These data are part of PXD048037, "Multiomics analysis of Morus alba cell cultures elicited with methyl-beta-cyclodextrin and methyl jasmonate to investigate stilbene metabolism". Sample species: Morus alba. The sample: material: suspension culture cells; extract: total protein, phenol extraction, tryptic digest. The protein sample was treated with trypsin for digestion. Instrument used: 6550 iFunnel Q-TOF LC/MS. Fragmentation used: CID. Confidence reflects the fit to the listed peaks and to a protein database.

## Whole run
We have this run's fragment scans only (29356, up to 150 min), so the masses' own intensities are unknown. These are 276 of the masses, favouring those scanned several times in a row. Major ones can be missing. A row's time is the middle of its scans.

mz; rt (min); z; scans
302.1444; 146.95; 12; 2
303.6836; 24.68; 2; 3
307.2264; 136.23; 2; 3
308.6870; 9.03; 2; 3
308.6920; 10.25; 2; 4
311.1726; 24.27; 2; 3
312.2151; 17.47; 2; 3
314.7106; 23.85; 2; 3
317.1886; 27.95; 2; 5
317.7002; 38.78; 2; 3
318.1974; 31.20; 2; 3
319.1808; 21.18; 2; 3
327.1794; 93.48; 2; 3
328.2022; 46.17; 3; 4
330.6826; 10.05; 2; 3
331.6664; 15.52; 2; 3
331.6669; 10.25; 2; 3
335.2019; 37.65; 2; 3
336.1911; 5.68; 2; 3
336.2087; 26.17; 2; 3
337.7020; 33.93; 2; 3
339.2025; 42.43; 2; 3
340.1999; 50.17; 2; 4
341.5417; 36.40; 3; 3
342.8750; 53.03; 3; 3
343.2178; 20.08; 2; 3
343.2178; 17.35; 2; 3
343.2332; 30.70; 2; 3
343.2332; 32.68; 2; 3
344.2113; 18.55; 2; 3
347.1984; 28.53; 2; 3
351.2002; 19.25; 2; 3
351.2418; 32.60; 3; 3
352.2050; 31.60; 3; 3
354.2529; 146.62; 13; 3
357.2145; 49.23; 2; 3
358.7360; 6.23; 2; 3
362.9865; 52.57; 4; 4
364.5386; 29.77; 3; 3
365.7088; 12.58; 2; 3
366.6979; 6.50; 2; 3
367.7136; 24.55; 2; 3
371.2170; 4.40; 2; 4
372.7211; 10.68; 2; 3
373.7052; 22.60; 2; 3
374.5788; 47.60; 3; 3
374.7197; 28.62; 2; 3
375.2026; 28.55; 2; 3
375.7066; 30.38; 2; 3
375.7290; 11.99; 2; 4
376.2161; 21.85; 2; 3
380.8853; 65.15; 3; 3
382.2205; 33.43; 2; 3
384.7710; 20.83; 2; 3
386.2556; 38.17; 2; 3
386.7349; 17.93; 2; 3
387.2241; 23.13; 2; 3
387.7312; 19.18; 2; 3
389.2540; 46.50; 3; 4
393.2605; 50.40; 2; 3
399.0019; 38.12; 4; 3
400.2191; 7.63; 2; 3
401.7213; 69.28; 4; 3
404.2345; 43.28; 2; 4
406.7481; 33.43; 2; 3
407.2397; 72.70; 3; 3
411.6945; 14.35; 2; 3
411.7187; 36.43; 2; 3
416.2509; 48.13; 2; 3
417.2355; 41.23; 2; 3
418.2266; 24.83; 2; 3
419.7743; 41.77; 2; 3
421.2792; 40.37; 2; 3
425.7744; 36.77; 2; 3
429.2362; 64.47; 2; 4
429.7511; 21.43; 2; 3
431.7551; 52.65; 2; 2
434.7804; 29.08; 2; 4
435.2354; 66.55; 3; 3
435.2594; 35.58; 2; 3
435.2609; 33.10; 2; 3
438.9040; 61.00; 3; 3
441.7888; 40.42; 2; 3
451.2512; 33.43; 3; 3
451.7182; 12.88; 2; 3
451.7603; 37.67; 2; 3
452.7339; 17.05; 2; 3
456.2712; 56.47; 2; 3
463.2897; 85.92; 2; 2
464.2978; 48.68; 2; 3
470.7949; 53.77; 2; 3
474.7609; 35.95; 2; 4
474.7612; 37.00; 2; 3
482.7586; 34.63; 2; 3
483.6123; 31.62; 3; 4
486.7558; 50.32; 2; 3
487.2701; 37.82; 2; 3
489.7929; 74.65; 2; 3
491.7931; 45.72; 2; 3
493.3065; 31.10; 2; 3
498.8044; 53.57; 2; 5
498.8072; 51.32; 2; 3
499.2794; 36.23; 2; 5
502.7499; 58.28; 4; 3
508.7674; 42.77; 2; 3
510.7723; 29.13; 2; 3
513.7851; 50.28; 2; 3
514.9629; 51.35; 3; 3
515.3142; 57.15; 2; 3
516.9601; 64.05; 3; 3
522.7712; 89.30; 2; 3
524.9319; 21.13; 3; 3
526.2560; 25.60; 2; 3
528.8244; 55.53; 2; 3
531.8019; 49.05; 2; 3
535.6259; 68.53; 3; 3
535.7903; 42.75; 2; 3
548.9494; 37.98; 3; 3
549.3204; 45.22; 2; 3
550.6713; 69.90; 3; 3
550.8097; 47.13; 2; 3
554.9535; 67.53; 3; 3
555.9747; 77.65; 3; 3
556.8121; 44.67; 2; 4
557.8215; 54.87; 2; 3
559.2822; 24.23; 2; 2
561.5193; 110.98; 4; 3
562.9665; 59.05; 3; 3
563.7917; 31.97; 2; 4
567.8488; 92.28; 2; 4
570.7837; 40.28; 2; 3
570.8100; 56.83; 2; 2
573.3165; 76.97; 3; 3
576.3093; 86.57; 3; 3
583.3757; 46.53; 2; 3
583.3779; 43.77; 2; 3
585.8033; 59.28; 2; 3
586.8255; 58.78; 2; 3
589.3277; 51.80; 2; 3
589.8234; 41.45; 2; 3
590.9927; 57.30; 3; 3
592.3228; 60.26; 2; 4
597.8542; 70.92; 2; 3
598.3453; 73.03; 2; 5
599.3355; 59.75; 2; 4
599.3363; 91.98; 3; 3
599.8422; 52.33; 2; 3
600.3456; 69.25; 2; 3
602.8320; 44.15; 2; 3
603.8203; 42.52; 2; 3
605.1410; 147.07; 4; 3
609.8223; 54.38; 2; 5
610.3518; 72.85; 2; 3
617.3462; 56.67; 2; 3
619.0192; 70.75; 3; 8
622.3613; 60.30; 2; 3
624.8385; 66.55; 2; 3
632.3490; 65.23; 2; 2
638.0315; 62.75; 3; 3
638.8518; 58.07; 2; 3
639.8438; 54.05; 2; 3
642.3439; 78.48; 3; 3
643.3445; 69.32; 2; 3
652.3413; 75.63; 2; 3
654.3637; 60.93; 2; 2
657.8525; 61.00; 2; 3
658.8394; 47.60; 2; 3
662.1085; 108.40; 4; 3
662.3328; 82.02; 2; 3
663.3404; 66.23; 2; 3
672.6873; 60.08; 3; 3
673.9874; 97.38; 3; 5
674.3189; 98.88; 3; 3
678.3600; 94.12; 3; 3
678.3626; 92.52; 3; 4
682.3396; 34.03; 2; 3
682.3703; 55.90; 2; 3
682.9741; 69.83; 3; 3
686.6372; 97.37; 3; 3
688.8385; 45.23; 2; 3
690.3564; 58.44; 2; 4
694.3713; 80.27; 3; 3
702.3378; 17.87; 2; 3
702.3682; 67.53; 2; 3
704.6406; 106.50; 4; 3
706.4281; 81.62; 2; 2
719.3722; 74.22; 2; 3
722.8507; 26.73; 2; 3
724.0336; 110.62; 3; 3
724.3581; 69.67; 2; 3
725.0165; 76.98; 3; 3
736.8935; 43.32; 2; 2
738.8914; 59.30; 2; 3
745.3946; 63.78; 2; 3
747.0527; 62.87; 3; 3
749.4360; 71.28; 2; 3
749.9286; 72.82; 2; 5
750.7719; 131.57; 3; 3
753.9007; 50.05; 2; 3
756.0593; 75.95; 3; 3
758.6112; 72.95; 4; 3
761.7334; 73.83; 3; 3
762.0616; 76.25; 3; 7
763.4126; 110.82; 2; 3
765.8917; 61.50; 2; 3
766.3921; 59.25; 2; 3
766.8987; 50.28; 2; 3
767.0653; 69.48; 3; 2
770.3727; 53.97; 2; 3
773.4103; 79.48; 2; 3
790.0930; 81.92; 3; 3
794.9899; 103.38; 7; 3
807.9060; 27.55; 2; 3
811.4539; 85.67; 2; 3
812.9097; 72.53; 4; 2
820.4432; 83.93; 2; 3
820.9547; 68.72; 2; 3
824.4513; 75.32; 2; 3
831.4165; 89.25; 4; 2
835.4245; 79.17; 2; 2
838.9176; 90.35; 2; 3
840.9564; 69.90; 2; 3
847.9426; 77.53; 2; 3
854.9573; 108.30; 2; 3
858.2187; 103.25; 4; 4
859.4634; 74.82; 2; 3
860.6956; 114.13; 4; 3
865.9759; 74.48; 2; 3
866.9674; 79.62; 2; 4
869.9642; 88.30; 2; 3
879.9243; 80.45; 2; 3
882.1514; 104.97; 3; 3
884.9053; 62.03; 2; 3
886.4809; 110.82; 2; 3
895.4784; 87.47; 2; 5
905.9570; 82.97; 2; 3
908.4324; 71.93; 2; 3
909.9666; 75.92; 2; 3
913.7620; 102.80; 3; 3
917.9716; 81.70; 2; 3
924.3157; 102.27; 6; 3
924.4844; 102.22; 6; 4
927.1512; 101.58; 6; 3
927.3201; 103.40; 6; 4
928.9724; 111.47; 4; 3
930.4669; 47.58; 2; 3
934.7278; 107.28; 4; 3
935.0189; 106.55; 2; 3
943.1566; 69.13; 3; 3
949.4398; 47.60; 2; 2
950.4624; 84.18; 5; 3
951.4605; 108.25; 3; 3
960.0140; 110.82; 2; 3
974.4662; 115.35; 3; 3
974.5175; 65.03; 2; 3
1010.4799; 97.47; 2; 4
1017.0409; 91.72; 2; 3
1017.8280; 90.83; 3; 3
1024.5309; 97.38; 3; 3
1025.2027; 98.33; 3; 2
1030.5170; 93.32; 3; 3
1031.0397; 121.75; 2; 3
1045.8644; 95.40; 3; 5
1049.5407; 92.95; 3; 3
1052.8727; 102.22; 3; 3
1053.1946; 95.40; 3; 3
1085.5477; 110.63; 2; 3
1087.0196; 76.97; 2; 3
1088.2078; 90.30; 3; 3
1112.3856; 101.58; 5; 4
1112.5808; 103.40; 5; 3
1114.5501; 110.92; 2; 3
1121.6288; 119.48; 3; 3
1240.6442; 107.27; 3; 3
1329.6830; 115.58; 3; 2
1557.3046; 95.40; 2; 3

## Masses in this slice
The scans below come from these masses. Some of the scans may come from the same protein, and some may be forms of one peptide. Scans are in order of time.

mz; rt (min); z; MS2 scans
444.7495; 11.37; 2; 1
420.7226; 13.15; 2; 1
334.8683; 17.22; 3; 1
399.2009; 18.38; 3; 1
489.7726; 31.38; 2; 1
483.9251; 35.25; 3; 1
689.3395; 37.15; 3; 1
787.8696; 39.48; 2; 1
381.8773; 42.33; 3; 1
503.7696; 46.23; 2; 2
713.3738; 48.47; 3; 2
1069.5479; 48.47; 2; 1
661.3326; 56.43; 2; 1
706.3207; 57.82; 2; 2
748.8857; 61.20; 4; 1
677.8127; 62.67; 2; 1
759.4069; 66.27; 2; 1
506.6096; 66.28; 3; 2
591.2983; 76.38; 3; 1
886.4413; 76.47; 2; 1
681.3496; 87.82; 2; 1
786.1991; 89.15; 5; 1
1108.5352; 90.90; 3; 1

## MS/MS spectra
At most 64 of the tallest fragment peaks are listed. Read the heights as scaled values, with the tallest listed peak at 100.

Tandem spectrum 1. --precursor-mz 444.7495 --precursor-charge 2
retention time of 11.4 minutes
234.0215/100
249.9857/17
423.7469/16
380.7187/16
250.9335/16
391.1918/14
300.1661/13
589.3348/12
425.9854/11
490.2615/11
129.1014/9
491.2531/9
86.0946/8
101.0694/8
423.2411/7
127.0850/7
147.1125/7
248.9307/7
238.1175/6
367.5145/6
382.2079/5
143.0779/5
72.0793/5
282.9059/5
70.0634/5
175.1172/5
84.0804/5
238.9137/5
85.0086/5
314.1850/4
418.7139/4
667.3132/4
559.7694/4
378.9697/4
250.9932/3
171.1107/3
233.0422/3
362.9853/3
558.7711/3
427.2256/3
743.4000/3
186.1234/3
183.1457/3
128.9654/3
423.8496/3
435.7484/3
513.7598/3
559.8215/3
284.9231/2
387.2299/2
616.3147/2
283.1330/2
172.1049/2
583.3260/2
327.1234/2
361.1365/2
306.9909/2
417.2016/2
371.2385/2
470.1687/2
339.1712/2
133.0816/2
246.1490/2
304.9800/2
Matched peaks:
- 175.1172: y1
- 391.1918: y3
- 490.2615: y4
- 589.3348: y5
- 380.7187: y6++
- 300.1661: b3
- 743.4000: y6-NH3
- 382.2079: b4-NH3
- 101.0694: a2
- 435.7484: parent-H2O++
- 72.0793: immonium V
Best hit: GAK(carb)VVTDR
P(correct): 0.90

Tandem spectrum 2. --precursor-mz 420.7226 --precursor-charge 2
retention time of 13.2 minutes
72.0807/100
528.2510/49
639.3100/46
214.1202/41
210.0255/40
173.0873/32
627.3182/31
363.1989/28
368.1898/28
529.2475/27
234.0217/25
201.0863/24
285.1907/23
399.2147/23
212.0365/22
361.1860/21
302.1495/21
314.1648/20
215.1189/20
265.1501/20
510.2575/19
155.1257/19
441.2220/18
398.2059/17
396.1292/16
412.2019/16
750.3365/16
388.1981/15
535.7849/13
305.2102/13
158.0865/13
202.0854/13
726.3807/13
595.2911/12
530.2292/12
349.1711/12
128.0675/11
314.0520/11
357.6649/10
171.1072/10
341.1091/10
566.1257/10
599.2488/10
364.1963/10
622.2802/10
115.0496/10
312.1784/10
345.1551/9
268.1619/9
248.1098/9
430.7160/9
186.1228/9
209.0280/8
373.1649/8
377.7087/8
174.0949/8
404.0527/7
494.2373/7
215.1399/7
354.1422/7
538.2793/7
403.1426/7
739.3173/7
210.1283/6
Matched peaks:
- 312.1784: y2
- 441.2220: y3
- 528.2510: y4
- 627.3182: y5
- 314.1648: y5++
- 726.3807: y6
- 115.0496: b1
- 214.1202: b2
- 186.1228: a2
- 285.1907: a3
- 412.2019: parent-NH3++
- 354.1422: int. SEH
- 72.0807: immonium V
Best hit: (carb)-AVVSEHR
P(correct): 0.85
Next best: anything else (prob. 0.15)

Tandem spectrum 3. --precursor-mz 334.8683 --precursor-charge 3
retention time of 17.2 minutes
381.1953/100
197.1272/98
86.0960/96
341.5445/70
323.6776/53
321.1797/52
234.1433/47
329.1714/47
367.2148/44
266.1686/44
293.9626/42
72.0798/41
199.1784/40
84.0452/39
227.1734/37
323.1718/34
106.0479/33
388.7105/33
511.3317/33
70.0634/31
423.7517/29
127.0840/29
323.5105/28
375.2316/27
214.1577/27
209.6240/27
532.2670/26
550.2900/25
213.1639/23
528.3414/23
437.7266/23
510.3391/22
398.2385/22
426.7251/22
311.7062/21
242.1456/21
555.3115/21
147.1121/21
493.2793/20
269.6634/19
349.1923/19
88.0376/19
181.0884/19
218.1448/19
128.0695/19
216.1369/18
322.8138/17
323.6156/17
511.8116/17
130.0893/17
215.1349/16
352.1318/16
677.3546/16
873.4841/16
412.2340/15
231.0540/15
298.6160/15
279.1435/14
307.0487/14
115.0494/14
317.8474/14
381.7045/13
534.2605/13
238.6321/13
Matched peaks:
- 147.1121: y1
- 234.1433: y2
- 321.1797: y3
- 677.3546: y6
- 388.7105: y7++
- 227.1734: b2
- 511.3317: b5
- 216.1369: y2-H2O
- 532.2670: y5-NH3
- 199.1784: a2
- 398.2385: int. IVQG
- 72.0798: immonium V
- 84.0452: immonium Q-NH3
- 86.0960: immonium L/I
Best hit: IIVQGK(carb)SSK
P(correct): 0.90

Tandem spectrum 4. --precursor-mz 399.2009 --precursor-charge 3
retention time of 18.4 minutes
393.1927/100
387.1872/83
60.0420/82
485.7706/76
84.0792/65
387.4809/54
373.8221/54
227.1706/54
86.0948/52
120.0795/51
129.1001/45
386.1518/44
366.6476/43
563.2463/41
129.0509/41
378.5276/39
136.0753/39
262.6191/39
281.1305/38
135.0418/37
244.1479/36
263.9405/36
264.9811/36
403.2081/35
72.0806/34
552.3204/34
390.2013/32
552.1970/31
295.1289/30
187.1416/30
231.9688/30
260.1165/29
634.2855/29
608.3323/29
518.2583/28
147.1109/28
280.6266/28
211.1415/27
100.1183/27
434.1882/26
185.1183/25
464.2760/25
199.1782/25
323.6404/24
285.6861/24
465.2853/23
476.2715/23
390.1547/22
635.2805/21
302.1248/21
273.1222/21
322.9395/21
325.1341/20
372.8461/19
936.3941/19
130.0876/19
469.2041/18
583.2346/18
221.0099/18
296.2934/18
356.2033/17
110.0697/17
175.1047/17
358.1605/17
Matched peaks:
- 147.1109: y1
- 608.3323: y6
- 386.1518: b3
- 936.3941: b9
- 130.0876: y1-NH3
- 358.1605: a3
- 393.1927: parent-H2O+++
- 86.0948: immonium L/I
- 110.0697: immonium H
- 120.0795: immonium F
Best hit: (pyro)-QHHTTGSGFIK
P(correct): 0.90

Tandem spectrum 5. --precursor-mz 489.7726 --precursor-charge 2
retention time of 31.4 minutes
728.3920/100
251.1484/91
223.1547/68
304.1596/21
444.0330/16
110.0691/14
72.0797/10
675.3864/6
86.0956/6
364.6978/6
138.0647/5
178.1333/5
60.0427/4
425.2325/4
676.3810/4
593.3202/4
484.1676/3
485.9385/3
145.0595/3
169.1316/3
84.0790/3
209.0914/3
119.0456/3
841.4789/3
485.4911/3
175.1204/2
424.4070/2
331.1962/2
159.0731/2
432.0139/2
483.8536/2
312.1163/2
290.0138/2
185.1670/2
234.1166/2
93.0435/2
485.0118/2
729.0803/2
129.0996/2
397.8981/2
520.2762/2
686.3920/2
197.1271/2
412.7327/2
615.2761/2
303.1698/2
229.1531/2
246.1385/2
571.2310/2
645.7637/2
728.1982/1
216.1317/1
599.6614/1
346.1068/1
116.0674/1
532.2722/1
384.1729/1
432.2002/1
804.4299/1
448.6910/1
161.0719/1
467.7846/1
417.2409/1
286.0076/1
Matched peaks:
- 175.1204: y1
- 304.1596: y2
- 532.2722: y4
- 728.3920: y6
- 364.6978: y6++
- 841.4789: y7
- 251.1484: b2
- 675.3864: b6
- 804.4299: b7
- 412.7327: y7-NH3++
- 223.1547: a2
- 169.1316: int. PV-CO
- 197.1271: int. PV
- 72.0797: immonium V
- 86.0956: immonium L/I
- 110.0691: immonium H
Best hit: HIPVIDER
P(correct): 0.95

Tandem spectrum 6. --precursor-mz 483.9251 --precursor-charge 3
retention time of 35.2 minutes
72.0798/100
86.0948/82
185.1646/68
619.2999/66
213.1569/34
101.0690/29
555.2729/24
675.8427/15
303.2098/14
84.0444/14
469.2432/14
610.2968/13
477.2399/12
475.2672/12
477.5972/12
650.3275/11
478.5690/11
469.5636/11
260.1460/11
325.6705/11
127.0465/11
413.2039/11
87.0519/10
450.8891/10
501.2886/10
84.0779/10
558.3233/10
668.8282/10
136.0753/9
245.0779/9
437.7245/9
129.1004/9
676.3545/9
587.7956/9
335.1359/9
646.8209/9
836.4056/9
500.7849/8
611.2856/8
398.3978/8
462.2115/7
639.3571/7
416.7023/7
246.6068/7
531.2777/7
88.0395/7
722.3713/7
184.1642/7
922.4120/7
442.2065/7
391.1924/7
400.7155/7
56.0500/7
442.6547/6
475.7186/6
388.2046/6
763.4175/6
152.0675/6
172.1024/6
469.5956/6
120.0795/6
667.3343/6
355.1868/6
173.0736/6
Matched peaks:
- 303.2098: y2
- 260.1460: y4++
- 650.3275: y5
- 325.6705: y5++
- 763.4175: y6
- 555.2729: y9++
- 619.2999: y10++
- 413.2039: y10+++
- 675.8427: y11++
- 213.1569: b2
- 437.7245: y7-NH3++
- 610.2968: y10-H2O++
- 667.3343: y11-NH3++
- 185.1646: a2
- 72.0798: immonium V
- 84.0444: immonium Q-NH3
- 86.0948: immonium L/I
- 88.0395: immonium D
- 101.0690: immonium Q
Best hit: VLQAM(ox)QLMTDKR
P(correct): 0.98

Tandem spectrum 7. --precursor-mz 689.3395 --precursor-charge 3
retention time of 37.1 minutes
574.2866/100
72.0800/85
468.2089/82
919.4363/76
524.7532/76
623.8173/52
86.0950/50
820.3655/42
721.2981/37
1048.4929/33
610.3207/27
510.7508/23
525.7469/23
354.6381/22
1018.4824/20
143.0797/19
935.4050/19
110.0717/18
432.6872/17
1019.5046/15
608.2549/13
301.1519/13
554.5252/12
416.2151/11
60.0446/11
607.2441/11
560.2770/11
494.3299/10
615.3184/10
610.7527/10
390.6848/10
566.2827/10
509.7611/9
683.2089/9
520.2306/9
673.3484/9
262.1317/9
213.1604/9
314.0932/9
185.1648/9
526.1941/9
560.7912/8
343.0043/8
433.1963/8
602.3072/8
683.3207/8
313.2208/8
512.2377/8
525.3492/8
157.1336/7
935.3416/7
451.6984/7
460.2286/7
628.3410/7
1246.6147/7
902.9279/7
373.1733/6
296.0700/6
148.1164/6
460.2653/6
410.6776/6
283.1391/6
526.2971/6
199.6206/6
Matched peaks:
- 520.2306: y4
- 721.2981: y6
- 820.3655: y7
- 919.4363: y8
- 460.2286: y8++
- 509.7611: y9++
- 432.6872: b8++
- 935.4050: b9
- 468.2089: b9++
- 1048.4929: b10
- 524.7532: b10++
- 574.2866: b11++
- 1246.6147: b12
- 623.8173: b12++
- 673.3484: b13++
- 902.9279: b17++
- 373.1733: y3-H2O
- 615.3184: b12-NH3++
- 60.0446: a1
- 683.3207: parent-H2O+++
- 185.1648: int. LV-CO
- 213.1604: int. LV
- 283.1391: int. VNS-H2O
- 301.1519: int. VNS
- 72.0800: immonium V
- 86.0950: immonium L/I
- 110.0717: immonium H
Best hit: SMTHHNVGALVVVNSEEDK
P(correct): 0.90

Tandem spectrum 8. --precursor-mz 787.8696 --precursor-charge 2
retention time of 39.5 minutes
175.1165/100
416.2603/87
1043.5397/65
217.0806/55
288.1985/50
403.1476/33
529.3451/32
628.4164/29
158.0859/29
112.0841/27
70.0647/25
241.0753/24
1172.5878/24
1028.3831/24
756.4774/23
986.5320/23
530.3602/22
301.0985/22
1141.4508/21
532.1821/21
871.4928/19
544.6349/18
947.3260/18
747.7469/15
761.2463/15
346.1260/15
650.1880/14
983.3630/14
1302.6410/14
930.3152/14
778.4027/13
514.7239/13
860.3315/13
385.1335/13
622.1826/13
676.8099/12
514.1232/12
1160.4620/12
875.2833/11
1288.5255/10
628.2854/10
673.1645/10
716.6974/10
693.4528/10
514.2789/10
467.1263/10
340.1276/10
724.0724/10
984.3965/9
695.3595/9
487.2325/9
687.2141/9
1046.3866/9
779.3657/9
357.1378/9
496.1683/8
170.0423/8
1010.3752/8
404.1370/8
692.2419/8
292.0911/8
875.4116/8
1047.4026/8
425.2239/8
Matched peaks:
- 175.1165: y1
- 288.1985: y2
- 416.2603: y3
- 529.3451: y4
- 628.4164: y5
- 756.4774: y6
- 871.4928: y7
- 986.5320: y8
- 1043.5397: y9
- 1172.5878: y10
- 403.1476: b4
- 532.1821: b5
- 947.3260: b9
- 1046.3866: b10
- 385.1335: b4-H2O
- 1028.3831: b10-H2O
- 1141.4508: b11-H2O
- 779.3657: parent-NH3++
- 217.0806: int. SE
- 346.1260: int. SEE
Best hit: EGSEEGDDQVIQLR
P(correct): 0.99

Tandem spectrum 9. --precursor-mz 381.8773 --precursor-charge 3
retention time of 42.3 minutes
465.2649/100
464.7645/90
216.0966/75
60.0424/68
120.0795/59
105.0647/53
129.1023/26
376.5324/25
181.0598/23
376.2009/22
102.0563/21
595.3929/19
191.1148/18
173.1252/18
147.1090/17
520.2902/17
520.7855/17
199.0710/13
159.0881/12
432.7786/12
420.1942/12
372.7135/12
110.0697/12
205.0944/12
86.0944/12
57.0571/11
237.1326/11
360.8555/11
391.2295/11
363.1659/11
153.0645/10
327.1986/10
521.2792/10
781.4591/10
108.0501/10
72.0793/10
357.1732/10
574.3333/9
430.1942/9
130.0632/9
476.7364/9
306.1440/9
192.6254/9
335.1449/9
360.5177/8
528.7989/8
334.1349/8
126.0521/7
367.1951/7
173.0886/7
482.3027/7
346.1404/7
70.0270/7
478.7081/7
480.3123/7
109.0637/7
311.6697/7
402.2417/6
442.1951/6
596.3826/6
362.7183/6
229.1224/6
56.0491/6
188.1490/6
Matched peaks:
- 482.3027: y4
- 595.3929: y5
- 362.7183: y6++
- 781.4591: y7
- 391.2295: y7++
- 464.7645: y8++
- 528.7989: y9++
- 216.0966: b2
- 363.1659: b3
- 420.1942: b4
- 129.1023: y1-H2O
- 520.2902: y9-NH3++
- 199.0710: b2-NH3
- 346.1404: b3-NH3
- 376.2009: parent-NH3+++
- 72.0793: immonium V
- 86.0944: immonium L/I
- 102.0563: immonium E
- 110.0697: immonium H
- 120.0795: immonium F
- 376.5324: parent-NH3+++ isotope
- 465.2649: y8++ isotope
Best hit: SQFGELVHVK
P(correct): 0.99

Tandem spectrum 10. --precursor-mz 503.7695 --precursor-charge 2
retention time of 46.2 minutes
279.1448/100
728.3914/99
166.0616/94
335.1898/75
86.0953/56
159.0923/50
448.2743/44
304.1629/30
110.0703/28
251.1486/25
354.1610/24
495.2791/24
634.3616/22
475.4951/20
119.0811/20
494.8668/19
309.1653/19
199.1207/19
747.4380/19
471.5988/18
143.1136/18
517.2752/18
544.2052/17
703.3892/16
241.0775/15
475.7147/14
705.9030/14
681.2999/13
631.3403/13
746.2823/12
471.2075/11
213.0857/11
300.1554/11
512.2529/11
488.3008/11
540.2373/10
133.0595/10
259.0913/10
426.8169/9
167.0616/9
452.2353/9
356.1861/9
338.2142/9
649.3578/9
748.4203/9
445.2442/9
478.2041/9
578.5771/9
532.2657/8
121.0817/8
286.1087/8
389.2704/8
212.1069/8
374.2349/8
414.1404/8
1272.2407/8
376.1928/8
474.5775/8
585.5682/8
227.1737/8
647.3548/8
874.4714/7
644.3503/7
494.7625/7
Against scan 5, the neutral mass is about 27.99 Da heavier. Recurring here: scan 5's y2, y4 and y6. Shifted by that mass: that scan's b2 to 279.1448, b6 to 703.3892.
Matched peaks:
- 304.1629: y2
- 532.2657: y4
- 631.3403: y5
- 728.3914: y6
- 166.0616: b1
- 279.1448: b2
- 376.1928: b3
- 703.3892: b6
- 356.1861: y6-NH3++
- 251.1486: a2
- 494.7625: parent-H2O++
- 86.0953: immonium L/I
- 110.0703: immonium H
Best hit: (fo)-HIPVIDER
P(correct): 0.85
Next best: anything else (prob. 0.15)

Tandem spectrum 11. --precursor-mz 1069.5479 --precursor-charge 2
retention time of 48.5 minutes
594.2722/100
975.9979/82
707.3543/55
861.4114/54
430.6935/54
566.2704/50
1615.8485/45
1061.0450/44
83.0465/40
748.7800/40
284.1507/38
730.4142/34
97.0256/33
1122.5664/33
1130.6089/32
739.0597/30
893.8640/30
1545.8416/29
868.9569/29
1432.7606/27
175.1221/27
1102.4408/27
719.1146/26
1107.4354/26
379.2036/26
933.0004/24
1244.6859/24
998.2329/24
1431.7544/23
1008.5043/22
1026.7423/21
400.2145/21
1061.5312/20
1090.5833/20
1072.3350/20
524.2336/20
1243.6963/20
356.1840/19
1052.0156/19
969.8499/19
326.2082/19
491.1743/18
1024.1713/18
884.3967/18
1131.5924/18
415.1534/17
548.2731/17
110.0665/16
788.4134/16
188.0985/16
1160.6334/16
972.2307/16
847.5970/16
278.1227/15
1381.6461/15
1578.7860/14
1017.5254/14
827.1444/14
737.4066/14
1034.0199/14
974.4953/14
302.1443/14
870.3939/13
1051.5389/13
Matched peaks:
- 175.1221: y1
- 730.4142: y7
- 1130.6089: y11
- 1243.6963: y12
- 1431.7544: y14
- 1615.8485: y16
- 1034.0199: y20++
- 594.2722: b6
- 707.3543: b7
- 1008.5043: b10
- 1122.5664: b11
- 1578.7860: b16
- 566.2704: a6
- 1061.0450: parent-NH3++
- 1432.7606: y14 isotope
Best hit: ANAEHALSTLNGTQLGGQSIR
P(correct): 0.99

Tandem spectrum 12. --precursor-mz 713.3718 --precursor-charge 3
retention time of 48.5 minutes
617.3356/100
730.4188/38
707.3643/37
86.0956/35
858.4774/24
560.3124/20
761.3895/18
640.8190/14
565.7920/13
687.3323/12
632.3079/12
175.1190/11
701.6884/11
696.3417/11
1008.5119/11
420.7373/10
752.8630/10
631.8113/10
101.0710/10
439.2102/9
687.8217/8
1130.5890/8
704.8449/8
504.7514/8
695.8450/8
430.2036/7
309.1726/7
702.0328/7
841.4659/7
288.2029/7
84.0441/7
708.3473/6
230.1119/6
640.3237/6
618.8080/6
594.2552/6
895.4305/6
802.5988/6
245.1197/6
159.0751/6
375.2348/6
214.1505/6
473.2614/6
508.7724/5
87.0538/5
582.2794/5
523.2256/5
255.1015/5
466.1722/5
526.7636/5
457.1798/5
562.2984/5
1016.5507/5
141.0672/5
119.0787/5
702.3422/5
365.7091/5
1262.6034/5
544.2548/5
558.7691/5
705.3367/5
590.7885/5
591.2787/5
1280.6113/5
The same neutral mass as scan 11, in a different charge state and at about the same time. Shared peaks include scan 11's b10, y1, y7 and y11.
Matched peaks:
- 175.1190: y1
- 288.2029: y2
- 375.2348: y3
- 560.3124: y5
- 617.3356: y6
- 309.1726: y6++
- 730.4188: y7
- 365.7091: y7++
- 858.4774: y8
- 1016.5507: y10
- 508.7724: y10++
- 1130.5890: y11
- 565.7920: y11++
- 523.2256: b5
- 594.2552: b6
- 895.4305: b9
- 1008.5119: b10
- 504.7514: b10++
- 1280.6113: b13
- 640.8190: b13++
- 704.8449: b14++
- 761.3895: b15++
- 841.4659: y8-NH3
- 420.7373: y8-H2O++
- 439.2102: b9-H2O++
- 1262.6034: b13-H2O
- 631.8113: b13-H2O++
- 632.3079: b13-NH3++
- 695.8450: b14-H2O++
- 696.3417: b14-NH3++
- 752.8630: b15-NH3++
- 707.3643: parent-H2O+++
- 141.0672: int. GT-H2O
- 159.0751: int. GT
- 230.1119: int. TQ
- 84.0441: immonium E-H2O
- 86.0956: immonium L/I
- 87.0538: immonium N
- 101.0710: immonium Q
Best hit: ANAEHALSTLNGTQLGGQSIR
P(correct): 0.99

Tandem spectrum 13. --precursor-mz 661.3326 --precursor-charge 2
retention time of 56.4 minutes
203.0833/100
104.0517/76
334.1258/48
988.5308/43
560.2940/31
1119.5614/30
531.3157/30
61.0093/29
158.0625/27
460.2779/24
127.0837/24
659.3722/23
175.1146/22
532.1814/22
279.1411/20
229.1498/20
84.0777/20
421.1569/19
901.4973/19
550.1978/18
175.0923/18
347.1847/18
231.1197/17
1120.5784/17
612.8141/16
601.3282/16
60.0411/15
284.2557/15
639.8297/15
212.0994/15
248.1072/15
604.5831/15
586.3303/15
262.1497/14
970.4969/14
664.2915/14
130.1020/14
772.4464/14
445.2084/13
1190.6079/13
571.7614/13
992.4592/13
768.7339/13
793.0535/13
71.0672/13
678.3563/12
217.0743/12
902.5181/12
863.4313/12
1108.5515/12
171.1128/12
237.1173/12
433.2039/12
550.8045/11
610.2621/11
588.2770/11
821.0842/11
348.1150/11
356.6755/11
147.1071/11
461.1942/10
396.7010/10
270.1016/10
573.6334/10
Matched peaks:
- 460.2779: y4
- 531.3157: y5
- 659.3722: y6
- 772.4464: y7
- 901.4973: y8
- 988.5308: y9
- 1119.5614: y10
- 560.2940: y10++
- 1190.6079: y11
- 203.0833: b2
- 334.1258: b3
- 421.1569: b4
- 550.1978: b5
- 532.1814: b5-H2O
- 175.0923: a2
- 104.0517: immonium M
Best hit: MAMSEIQAELAK
P(correct): 0.99

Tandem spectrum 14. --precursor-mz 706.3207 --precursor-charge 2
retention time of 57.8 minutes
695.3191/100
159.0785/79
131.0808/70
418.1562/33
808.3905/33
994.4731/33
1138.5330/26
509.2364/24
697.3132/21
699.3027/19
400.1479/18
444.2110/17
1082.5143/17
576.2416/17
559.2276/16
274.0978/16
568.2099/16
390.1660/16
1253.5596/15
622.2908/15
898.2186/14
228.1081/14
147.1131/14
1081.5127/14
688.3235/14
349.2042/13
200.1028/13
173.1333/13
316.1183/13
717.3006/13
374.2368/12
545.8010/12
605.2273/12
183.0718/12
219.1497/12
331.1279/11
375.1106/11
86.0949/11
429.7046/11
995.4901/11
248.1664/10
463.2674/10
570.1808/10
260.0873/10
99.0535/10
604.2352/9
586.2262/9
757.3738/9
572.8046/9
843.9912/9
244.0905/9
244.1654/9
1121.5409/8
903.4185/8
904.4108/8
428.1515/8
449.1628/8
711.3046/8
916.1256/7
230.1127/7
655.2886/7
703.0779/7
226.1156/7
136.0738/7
Matched peaks:
- 147.1131: y1
- 349.2042: y3
- 509.2364: y4
- 695.3191: y5
- 808.3905: y6
- 994.4731: y7
- 1081.5127: y8
- 1138.5330: y9
- 1253.5596: y10
- 159.0785: b2
- 331.1279: b4
- 418.1562: b5
- 604.2352: b6
- 400.1479: b5-H2O
- 586.2262: b6-H2O
- 699.3027: b7-H2O
- 131.0808: a2
- 576.2416: a6
- 697.3132: parent-H2O++
- 244.0905: int. ADG
- 260.0873: int. DGS
- 86.0949: immonium L/I
- 1082.5143: y8 isotope
Best hit: SADGSWLWC(cam)TTK
P(correct): 0.99

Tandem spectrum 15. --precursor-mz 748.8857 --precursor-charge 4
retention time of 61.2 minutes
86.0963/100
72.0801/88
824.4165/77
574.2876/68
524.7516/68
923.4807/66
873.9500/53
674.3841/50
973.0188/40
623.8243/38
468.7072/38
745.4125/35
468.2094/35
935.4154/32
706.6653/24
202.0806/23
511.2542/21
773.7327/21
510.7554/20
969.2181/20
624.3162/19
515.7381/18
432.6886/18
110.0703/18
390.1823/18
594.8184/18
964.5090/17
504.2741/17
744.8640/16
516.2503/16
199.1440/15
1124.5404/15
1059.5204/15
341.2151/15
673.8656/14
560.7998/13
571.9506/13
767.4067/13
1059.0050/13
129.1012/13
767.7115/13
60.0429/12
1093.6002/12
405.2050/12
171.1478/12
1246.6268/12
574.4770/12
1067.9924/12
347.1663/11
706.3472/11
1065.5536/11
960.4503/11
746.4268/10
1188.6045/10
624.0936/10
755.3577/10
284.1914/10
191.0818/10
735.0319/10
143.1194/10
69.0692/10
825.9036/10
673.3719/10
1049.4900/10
Against scan 7, this peptide measures about 926.52 Da heavier. Shared peaks include scan 7's b8++, b9, b9++, b10++, b11++, b12 and b12++. Shifted by that mass, divided by the ion's charge: that scan's y8++ to 923.4807 (y17++ here), y9++ to 973.0188 (y18++ here).
Matched peaks:
- 405.2050: y3
- 504.2741: y4
- 674.3841: y6
- 745.4125: y7
- 767.4067: y14++
- 824.4165: y15++
- 873.9500: y16++
- 923.4807: y17++
- 973.0188: y18++
- 1093.6002: y21++
- 432.6886: b8++
- 935.4154: b9
- 468.2094: b9++
- 524.7516: b10++
- 574.2876: b11++
- 1246.6268: b12
- 623.8243: b12++
- 960.4503: b18++
- 1067.9924: b20++
- 1124.5404: b21++
- 773.7327: b22+++
- 1188.6045: b23++
- 964.5090: y18-NH3++
- 515.7381: b10-H2O++
- 516.2503: b10-NH3++
- 1059.0050: b20-H2O++
- 1059.5204: b20-NH3++
- 191.0818: a2
- 171.1478: int. VV-CO
- 199.1440: int. VV
- 202.0806: int. NS
- 72.0801: immonium V
- 86.0963: immonium L/I
- 110.0703: immonium H
- 468.7072: b9++ isotope
Best hit: SMTHHNVGALVVVNSEEDKSIAGIVTER
P(correct): 0.99

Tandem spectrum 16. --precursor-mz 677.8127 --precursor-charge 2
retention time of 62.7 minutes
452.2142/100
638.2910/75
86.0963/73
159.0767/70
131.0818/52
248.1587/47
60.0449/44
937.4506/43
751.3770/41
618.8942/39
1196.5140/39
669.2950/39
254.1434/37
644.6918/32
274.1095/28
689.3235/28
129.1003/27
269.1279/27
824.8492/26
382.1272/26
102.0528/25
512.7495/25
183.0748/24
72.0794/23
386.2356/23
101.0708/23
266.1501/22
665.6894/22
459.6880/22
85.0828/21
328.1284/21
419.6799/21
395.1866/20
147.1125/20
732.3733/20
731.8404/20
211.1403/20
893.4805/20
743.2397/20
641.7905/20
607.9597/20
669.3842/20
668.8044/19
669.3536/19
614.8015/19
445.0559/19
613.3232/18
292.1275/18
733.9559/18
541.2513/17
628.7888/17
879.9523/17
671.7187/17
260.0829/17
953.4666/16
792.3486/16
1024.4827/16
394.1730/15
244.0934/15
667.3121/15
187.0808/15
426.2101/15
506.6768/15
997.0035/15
Relative to scan 14, this peptide measures about 57.02 Da lighter. The peaks in common include scan 14's b2 and y1. Moved by the same mass: that scan's y4 to 452.2142, y5 to 638.2910, y6 to 751.3770, y7 to 937.4506, y8 to 1024.4827.
Matched peaks:
- 147.1125: y1
- 248.1587: y2
- 452.2142: y4
- 638.2910: y5
- 751.3770: y6
- 937.4506: y7
- 1024.4827: y8
- 512.7495: y8++
- 541.2513: y9++
- 1196.5140: y10
- 159.0767: b2
- 129.1003: y1-H2O
- 60.0449: a1
- 131.0818: a2
- 668.8044: parent-H2O++
- 669.2950: parent-NH3++
- 244.0934: int. ADG
- 86.0963: immonium L/I
Best hit: SADGSWLWCTTK
P(correct): 0.99

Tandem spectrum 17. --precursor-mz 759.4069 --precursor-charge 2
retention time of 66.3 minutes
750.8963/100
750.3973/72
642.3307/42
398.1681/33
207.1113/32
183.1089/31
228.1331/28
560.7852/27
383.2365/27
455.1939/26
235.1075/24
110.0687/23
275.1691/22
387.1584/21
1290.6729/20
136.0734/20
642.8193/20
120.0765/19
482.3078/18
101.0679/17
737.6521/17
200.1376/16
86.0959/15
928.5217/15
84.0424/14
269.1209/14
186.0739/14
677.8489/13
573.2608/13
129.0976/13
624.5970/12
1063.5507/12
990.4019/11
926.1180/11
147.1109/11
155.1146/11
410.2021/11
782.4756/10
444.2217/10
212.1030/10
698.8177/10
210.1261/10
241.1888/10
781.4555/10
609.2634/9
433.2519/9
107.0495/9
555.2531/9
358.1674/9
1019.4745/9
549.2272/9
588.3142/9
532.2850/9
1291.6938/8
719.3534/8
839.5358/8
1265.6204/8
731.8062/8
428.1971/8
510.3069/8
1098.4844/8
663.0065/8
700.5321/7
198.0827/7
Matched peaks:
- 147.1109: y1
- 383.2365: y3
- 482.3078: y4
- 781.4555: y7
- 928.5217: y8
- 1290.6729: y11
- 228.1331: b2
- 210.1261: b2-H2O
- 444.2217: b4-H2O
- 573.2608: b5-NH3
- 719.3534: b6-H2O
- 1019.4745: b9-NH3
- 677.8489: b12-NH3++
- 200.1376: a2
- 750.3973: parent-H2O++
- 750.8963: parent-NH3++
- 86.0959: immonium L/I
- 110.0687: immonium H
Best hit: QVFSQFGELVHVK
P(correct): 0.99

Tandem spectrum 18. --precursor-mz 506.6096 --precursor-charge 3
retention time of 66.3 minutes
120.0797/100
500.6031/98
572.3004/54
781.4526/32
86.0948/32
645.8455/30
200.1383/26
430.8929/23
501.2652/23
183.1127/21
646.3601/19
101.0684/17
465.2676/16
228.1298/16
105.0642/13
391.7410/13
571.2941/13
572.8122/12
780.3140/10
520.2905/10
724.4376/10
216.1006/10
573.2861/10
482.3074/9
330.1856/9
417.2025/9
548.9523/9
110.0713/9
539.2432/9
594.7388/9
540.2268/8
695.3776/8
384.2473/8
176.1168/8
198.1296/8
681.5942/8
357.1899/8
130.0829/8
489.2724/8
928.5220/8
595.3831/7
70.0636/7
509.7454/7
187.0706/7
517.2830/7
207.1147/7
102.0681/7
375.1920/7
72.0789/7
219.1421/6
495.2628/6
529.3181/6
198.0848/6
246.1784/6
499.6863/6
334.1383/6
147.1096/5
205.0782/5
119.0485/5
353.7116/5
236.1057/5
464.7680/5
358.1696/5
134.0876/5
The same neutral mass as scan 17, in a different charge state and at about the same time. Shared peaks include scan 17's b2, y4, y7 and y8.
Matched peaks:
- 246.1784: y2
- 482.3074: y4
- 595.3831: y5
- 724.4376: y6
- 781.4526: y7
- 928.5220: y8
- 464.7680: y8++
- 572.3004: y10++
- 645.8455: y11++
- 695.3776: y12++
- 228.1298: b2
- 353.7116: y6-H2O++
- 520.2905: y9-NH3++
- 357.1899: b3-H2O
- 358.1696: b3-NH3
- 200.1383: a2
- 500.6031: parent-H2O+++
- 187.0706: int. GE
- 334.1383: int. FGE
- 72.0789: immonium V
- 86.0948: immonium L/I
- 110.0713: immonium H
- 120.0797: immonium F
Best hit: QVFSQFGELVHVK
P(correct): 0.99

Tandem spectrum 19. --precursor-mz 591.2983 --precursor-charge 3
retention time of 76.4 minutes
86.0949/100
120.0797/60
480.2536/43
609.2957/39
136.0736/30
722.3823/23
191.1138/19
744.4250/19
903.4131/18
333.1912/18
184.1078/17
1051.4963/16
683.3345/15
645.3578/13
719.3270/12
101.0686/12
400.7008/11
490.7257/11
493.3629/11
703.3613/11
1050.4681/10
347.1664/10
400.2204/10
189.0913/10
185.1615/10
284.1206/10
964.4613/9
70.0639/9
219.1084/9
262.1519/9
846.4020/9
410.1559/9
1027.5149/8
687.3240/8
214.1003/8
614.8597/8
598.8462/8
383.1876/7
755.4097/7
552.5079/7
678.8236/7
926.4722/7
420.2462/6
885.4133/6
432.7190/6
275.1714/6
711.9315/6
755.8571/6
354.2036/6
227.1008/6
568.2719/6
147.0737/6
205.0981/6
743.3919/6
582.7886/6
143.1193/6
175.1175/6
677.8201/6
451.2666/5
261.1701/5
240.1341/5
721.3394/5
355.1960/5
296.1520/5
Matched peaks:
- 175.1175: y1
- 262.1519: y2
- 333.1912: y3
- 480.2536: y4
- 609.2957: y5
- 722.3823: y6
- 926.4722: y8
- 400.2204: b4
- 683.3345: b7
- 846.4020: b8
- 903.4131: b9
- 1050.4681: b10
- 296.1520: y5-H2O++
- 677.8201: y12-H2O++
- 383.1876: b4-NH3
- 885.4133: b9-H2O
- 205.0981: int. GF
- 227.1008: int. PE
- 70.0639: immonium P
- 86.0949: immonium L/I
- 120.0797: immonium F
- 136.0736: immonium Y
Best hit: QTGLPEGYGFIEFASR
P(correct): 0.90

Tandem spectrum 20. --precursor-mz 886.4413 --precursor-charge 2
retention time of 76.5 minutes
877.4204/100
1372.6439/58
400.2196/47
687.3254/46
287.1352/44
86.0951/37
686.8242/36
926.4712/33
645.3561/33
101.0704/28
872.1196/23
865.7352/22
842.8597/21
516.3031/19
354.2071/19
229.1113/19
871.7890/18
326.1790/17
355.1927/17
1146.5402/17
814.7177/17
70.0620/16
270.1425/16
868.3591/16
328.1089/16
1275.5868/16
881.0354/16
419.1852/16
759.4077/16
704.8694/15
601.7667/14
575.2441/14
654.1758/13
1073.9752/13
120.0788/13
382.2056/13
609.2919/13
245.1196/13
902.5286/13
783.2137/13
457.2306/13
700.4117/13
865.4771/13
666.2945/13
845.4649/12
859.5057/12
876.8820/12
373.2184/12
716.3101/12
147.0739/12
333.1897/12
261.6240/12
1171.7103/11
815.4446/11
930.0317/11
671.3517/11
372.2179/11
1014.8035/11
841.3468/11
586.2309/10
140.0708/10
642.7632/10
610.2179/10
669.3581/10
Same neutral mass as scan 19, at another charge and at about the same time. Recurring here: scan 19's b4, y3, y5 and y8.
Matched peaks:
- 333.1897: y3
- 609.2919: y5
- 926.4712: y8
- 1146.5402: y10
- 1275.5868: y11
- 1372.6439: y12
- 686.8242: y12++
- 287.1352: b3
- 400.2196: b4
- 245.1196: y2-NH3
- 382.2056: b4-H2O
- 666.2945: b7-NH3
- 101.0704: a1
- 877.4204: parent-H2O++
- 70.0620: immonium P
- 86.0951: immonium L/I
- 120.0788: immonium F
- 687.3254: y12++ isotope
Best hit: QTGLPEGYGFIEFASR
P(correct): 0.90

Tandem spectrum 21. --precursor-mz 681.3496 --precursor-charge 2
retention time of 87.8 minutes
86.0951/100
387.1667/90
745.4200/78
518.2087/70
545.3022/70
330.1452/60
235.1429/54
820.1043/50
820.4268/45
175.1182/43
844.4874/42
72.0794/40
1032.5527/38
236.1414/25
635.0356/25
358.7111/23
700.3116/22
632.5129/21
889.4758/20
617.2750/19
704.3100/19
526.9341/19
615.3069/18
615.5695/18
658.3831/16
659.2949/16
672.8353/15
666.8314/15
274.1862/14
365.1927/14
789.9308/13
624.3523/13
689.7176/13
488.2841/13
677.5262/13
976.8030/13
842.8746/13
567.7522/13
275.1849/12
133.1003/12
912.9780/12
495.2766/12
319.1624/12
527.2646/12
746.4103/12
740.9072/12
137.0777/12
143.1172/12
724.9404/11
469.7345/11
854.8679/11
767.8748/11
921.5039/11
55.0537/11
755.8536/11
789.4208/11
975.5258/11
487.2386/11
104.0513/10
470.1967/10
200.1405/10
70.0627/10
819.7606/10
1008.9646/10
Matched peaks:
- 175.1182: y1
- 274.1862: y2
- 488.2841: y4
- 545.3022: y5
- 658.3831: y6
- 745.4200: y7
- 844.4874: y8
- 975.5258: y9
- 1032.5527: y10
- 330.1452: b3
- 387.1667: b4
- 518.2087: b5
- 617.2750: b6
- 704.3100: b7
- 672.8353: parent-NH3++
- 72.0794: immonium V
- 86.0951: immonium L/I
- 104.0513: immonium M
Best hit: (fo)-GMIGMVSIGDVVR
P(correct): 0.90

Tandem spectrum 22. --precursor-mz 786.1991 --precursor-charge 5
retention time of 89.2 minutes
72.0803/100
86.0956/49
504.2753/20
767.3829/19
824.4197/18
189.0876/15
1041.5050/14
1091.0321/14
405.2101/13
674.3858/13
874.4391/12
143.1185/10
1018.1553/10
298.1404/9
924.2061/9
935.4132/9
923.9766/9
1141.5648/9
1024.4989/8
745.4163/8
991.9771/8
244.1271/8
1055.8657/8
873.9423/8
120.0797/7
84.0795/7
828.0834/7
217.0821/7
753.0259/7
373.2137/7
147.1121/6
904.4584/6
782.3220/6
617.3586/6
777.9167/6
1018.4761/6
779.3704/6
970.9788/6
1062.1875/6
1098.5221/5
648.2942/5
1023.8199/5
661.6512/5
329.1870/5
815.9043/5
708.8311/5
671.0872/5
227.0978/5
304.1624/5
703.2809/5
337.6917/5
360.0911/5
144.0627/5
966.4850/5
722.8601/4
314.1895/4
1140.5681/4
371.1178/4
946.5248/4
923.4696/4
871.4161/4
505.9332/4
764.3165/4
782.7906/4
Matched peaks:
- 304.1624: y2
- 405.2101: y3
- 504.2753: y4
- 617.3586: y5
- 674.3858: y6
- 337.6917: y6++
- 745.4163: y7
- 373.2137: y7++
- 767.3829: y14++
- 824.4197: y15++
- 873.9423: y16++
- 923.4696: y17++
- 217.0821: b2
- 871.4161: b15++
- 935.4132: b17++
- 991.9771: b18++
- 661.6512: b18+++
- 1041.5050: b19++
- 1091.0321: b20++
- 1140.5681: b21++
- 1023.8199: b28+++
- 244.1271: y4-NH3++
- 329.1870: y6-NH3++
- 815.9043: y15-NH3++
- 298.1404: b3-H2O
- 189.0876: a2
- 782.7906: parent-NH3^5
- 72.0803: immonium V
- 84.0795: immonium K-NH3
- 86.0956: immonium L/I
- 874.4391: y16++ isotope
- 923.9766: y17++ isotope
Best hit: DTVYDAVK(carb)SMTHHNVGALVVVNSEEDKSIAGIVTER
P(correct): 0.35
Next best: anything else (prob. 0.65)

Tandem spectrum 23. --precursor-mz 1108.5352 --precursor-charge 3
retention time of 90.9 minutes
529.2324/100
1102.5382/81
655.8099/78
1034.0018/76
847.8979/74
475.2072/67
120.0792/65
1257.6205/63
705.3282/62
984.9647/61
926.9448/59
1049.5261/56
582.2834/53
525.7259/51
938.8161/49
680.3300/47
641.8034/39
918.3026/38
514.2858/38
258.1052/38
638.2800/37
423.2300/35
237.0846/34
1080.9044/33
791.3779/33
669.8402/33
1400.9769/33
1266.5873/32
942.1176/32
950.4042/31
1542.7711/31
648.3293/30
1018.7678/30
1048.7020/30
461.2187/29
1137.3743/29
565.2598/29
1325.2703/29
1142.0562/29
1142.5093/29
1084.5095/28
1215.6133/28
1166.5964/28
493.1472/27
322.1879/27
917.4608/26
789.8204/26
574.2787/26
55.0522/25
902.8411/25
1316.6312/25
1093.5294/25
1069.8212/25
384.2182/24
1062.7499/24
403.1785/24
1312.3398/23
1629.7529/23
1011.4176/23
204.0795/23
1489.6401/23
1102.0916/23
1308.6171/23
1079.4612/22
Matched peaks:
- 322.1879: y2
- 423.2300: y3
- 680.3300: y5
- 1257.6205: y10
- 1542.7711: y13
- 1629.7529: y14
- 529.2324: b4
- 475.2072: b8++
- 525.7259: b9++
- 582.2834: b10++
- 655.8099: b11++
- 791.3779: b14++
- 847.8979: b15++
- 926.9448: b17++
- 1034.0018: b19++
- 1084.5095: b20++
- 669.8402: y11-H2O++
- 1102.5382: parent-H2O+++
- 120.0792: immonium F
Best hit: RQEDGPEHTIFVGDLSADVTDFTLQETFR
P(correct): 0.99

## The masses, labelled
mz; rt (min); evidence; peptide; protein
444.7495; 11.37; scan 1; GAK(carb)VVTDR; Polyadenylate-binding protein RBP45 (W9QQ20)
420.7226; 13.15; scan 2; (carb)-AVVSEHR; CBS domain-containing protein CBSX3 (W9R5S5)
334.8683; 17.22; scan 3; IIVQGK(carb)SSK; CBS domain-containing protein CBSX3 (W9R5S5)
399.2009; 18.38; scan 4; (pyro)-QHHTTGSGFIK; Maternal effect embryo arrest 59 (W9QYM1)
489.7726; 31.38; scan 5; HIPVIDER; CBS domain-containing protein CBSX3 (W9R5S5)
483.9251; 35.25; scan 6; VLQAM(ox)QLMTDKR; CBS domain-containing protein CBSX3 (W9R5S5)
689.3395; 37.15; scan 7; SMTHHNVGALVVVNSEEDK; CBS domain-containing protein CBSX3 (W9R5S5)
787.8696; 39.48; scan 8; EGSEEGDDQVIQLR; Maternal effect embryo arrest 59 (W9QYM1)
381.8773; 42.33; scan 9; SQFGELVHVK; Polyadenylate-binding protein RBP45 (W9QQ20)
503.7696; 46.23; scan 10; (fo)-HIPVIDER; CBS domain-containing protein CBSX3 (W9R5S5)
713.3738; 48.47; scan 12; ANAEHALSTLNGTQLGGQSIR; Polyadenylate-binding protein RBP45 (W9QQ20)
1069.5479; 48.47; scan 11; ANAEHALSTLNGTQLGGQSIR; Polyadenylate-binding protein RBP45 (W9QQ20)
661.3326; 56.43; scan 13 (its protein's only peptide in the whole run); MAMSEIQAELAK; Mesoderm development candidate 2 (W9QEM0) (rests on one peptide)
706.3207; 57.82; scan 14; SADGSWLWC(cam)TTK; CBS domain-containing protein CBSX3 (W9R5S5)
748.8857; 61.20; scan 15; SMTHHNVGALVVVNSEEDKSIAGIVTER; CBS domain-containing protein CBSX3 (W9R5S5)
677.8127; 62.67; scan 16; SADGSWLWCTTK; CBS domain-containing protein CBSX3 (W9R5S5)
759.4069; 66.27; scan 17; QVFSQFGELVHVK; Polyadenylate-binding protein RBP45 (W9QQ20)
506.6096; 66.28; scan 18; QVFSQFGELVHVK; Polyadenylate-binding protein RBP45 (W9QQ20)
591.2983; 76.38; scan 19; QTGLPEGYGFIEFASR; Polyadenylate-binding protein RBP45 (W9QQ20)
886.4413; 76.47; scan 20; QTGLPEGYGFIEFASR; Polyadenylate-binding protein RBP45 (W9QQ20)
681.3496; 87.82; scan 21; (fo)-GMIGMVSIGDVVR; CBS domain-containing protein CBSX3 (W9R5S5)
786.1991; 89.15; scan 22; DTVYDAVK(carb)SMTHHNVGALVVVNSEEDKSIAGIVTER (only a guess); CBS domain-containing protein CBSX3 (W9R5S5), if the peptide is right
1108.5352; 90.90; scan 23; RQEDGPEHTIFVGDLSADVTDFTLQETFR; Polyadenylate-binding protein RBP45 (W9QQ20)

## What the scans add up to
- Scans 1, 9, 11, 12, 17, 18, 19, 20 and 23: 6 peptides of Polyadenylate-binding protein RBP45 (L484_017833, W9QQ20, Morus notabilis). These scans cover residues 109-124, 159-187, 195-202, 292-304 and 320-340 of its 543 residues.
- Scans 2, 3, 5, 6, 7, 10, 14, 15, 16 and 21: 8 peptides of CBS domain-containing protein CBSX3 (L484_022685, W9R5S5, Morus notabilis). These scans cover residues 66-77, 86-113, 119-127, 150-161 and 164-191 of its 474 residues. Scan 22 may belong here too.
- Scans 4 and 8: 2 peptides of Maternal effect embryo arrest 59 (L484_009299, W9QYM1, Morus notabilis). These scans cover residues 110-120 and 124-137 of its 181 residues.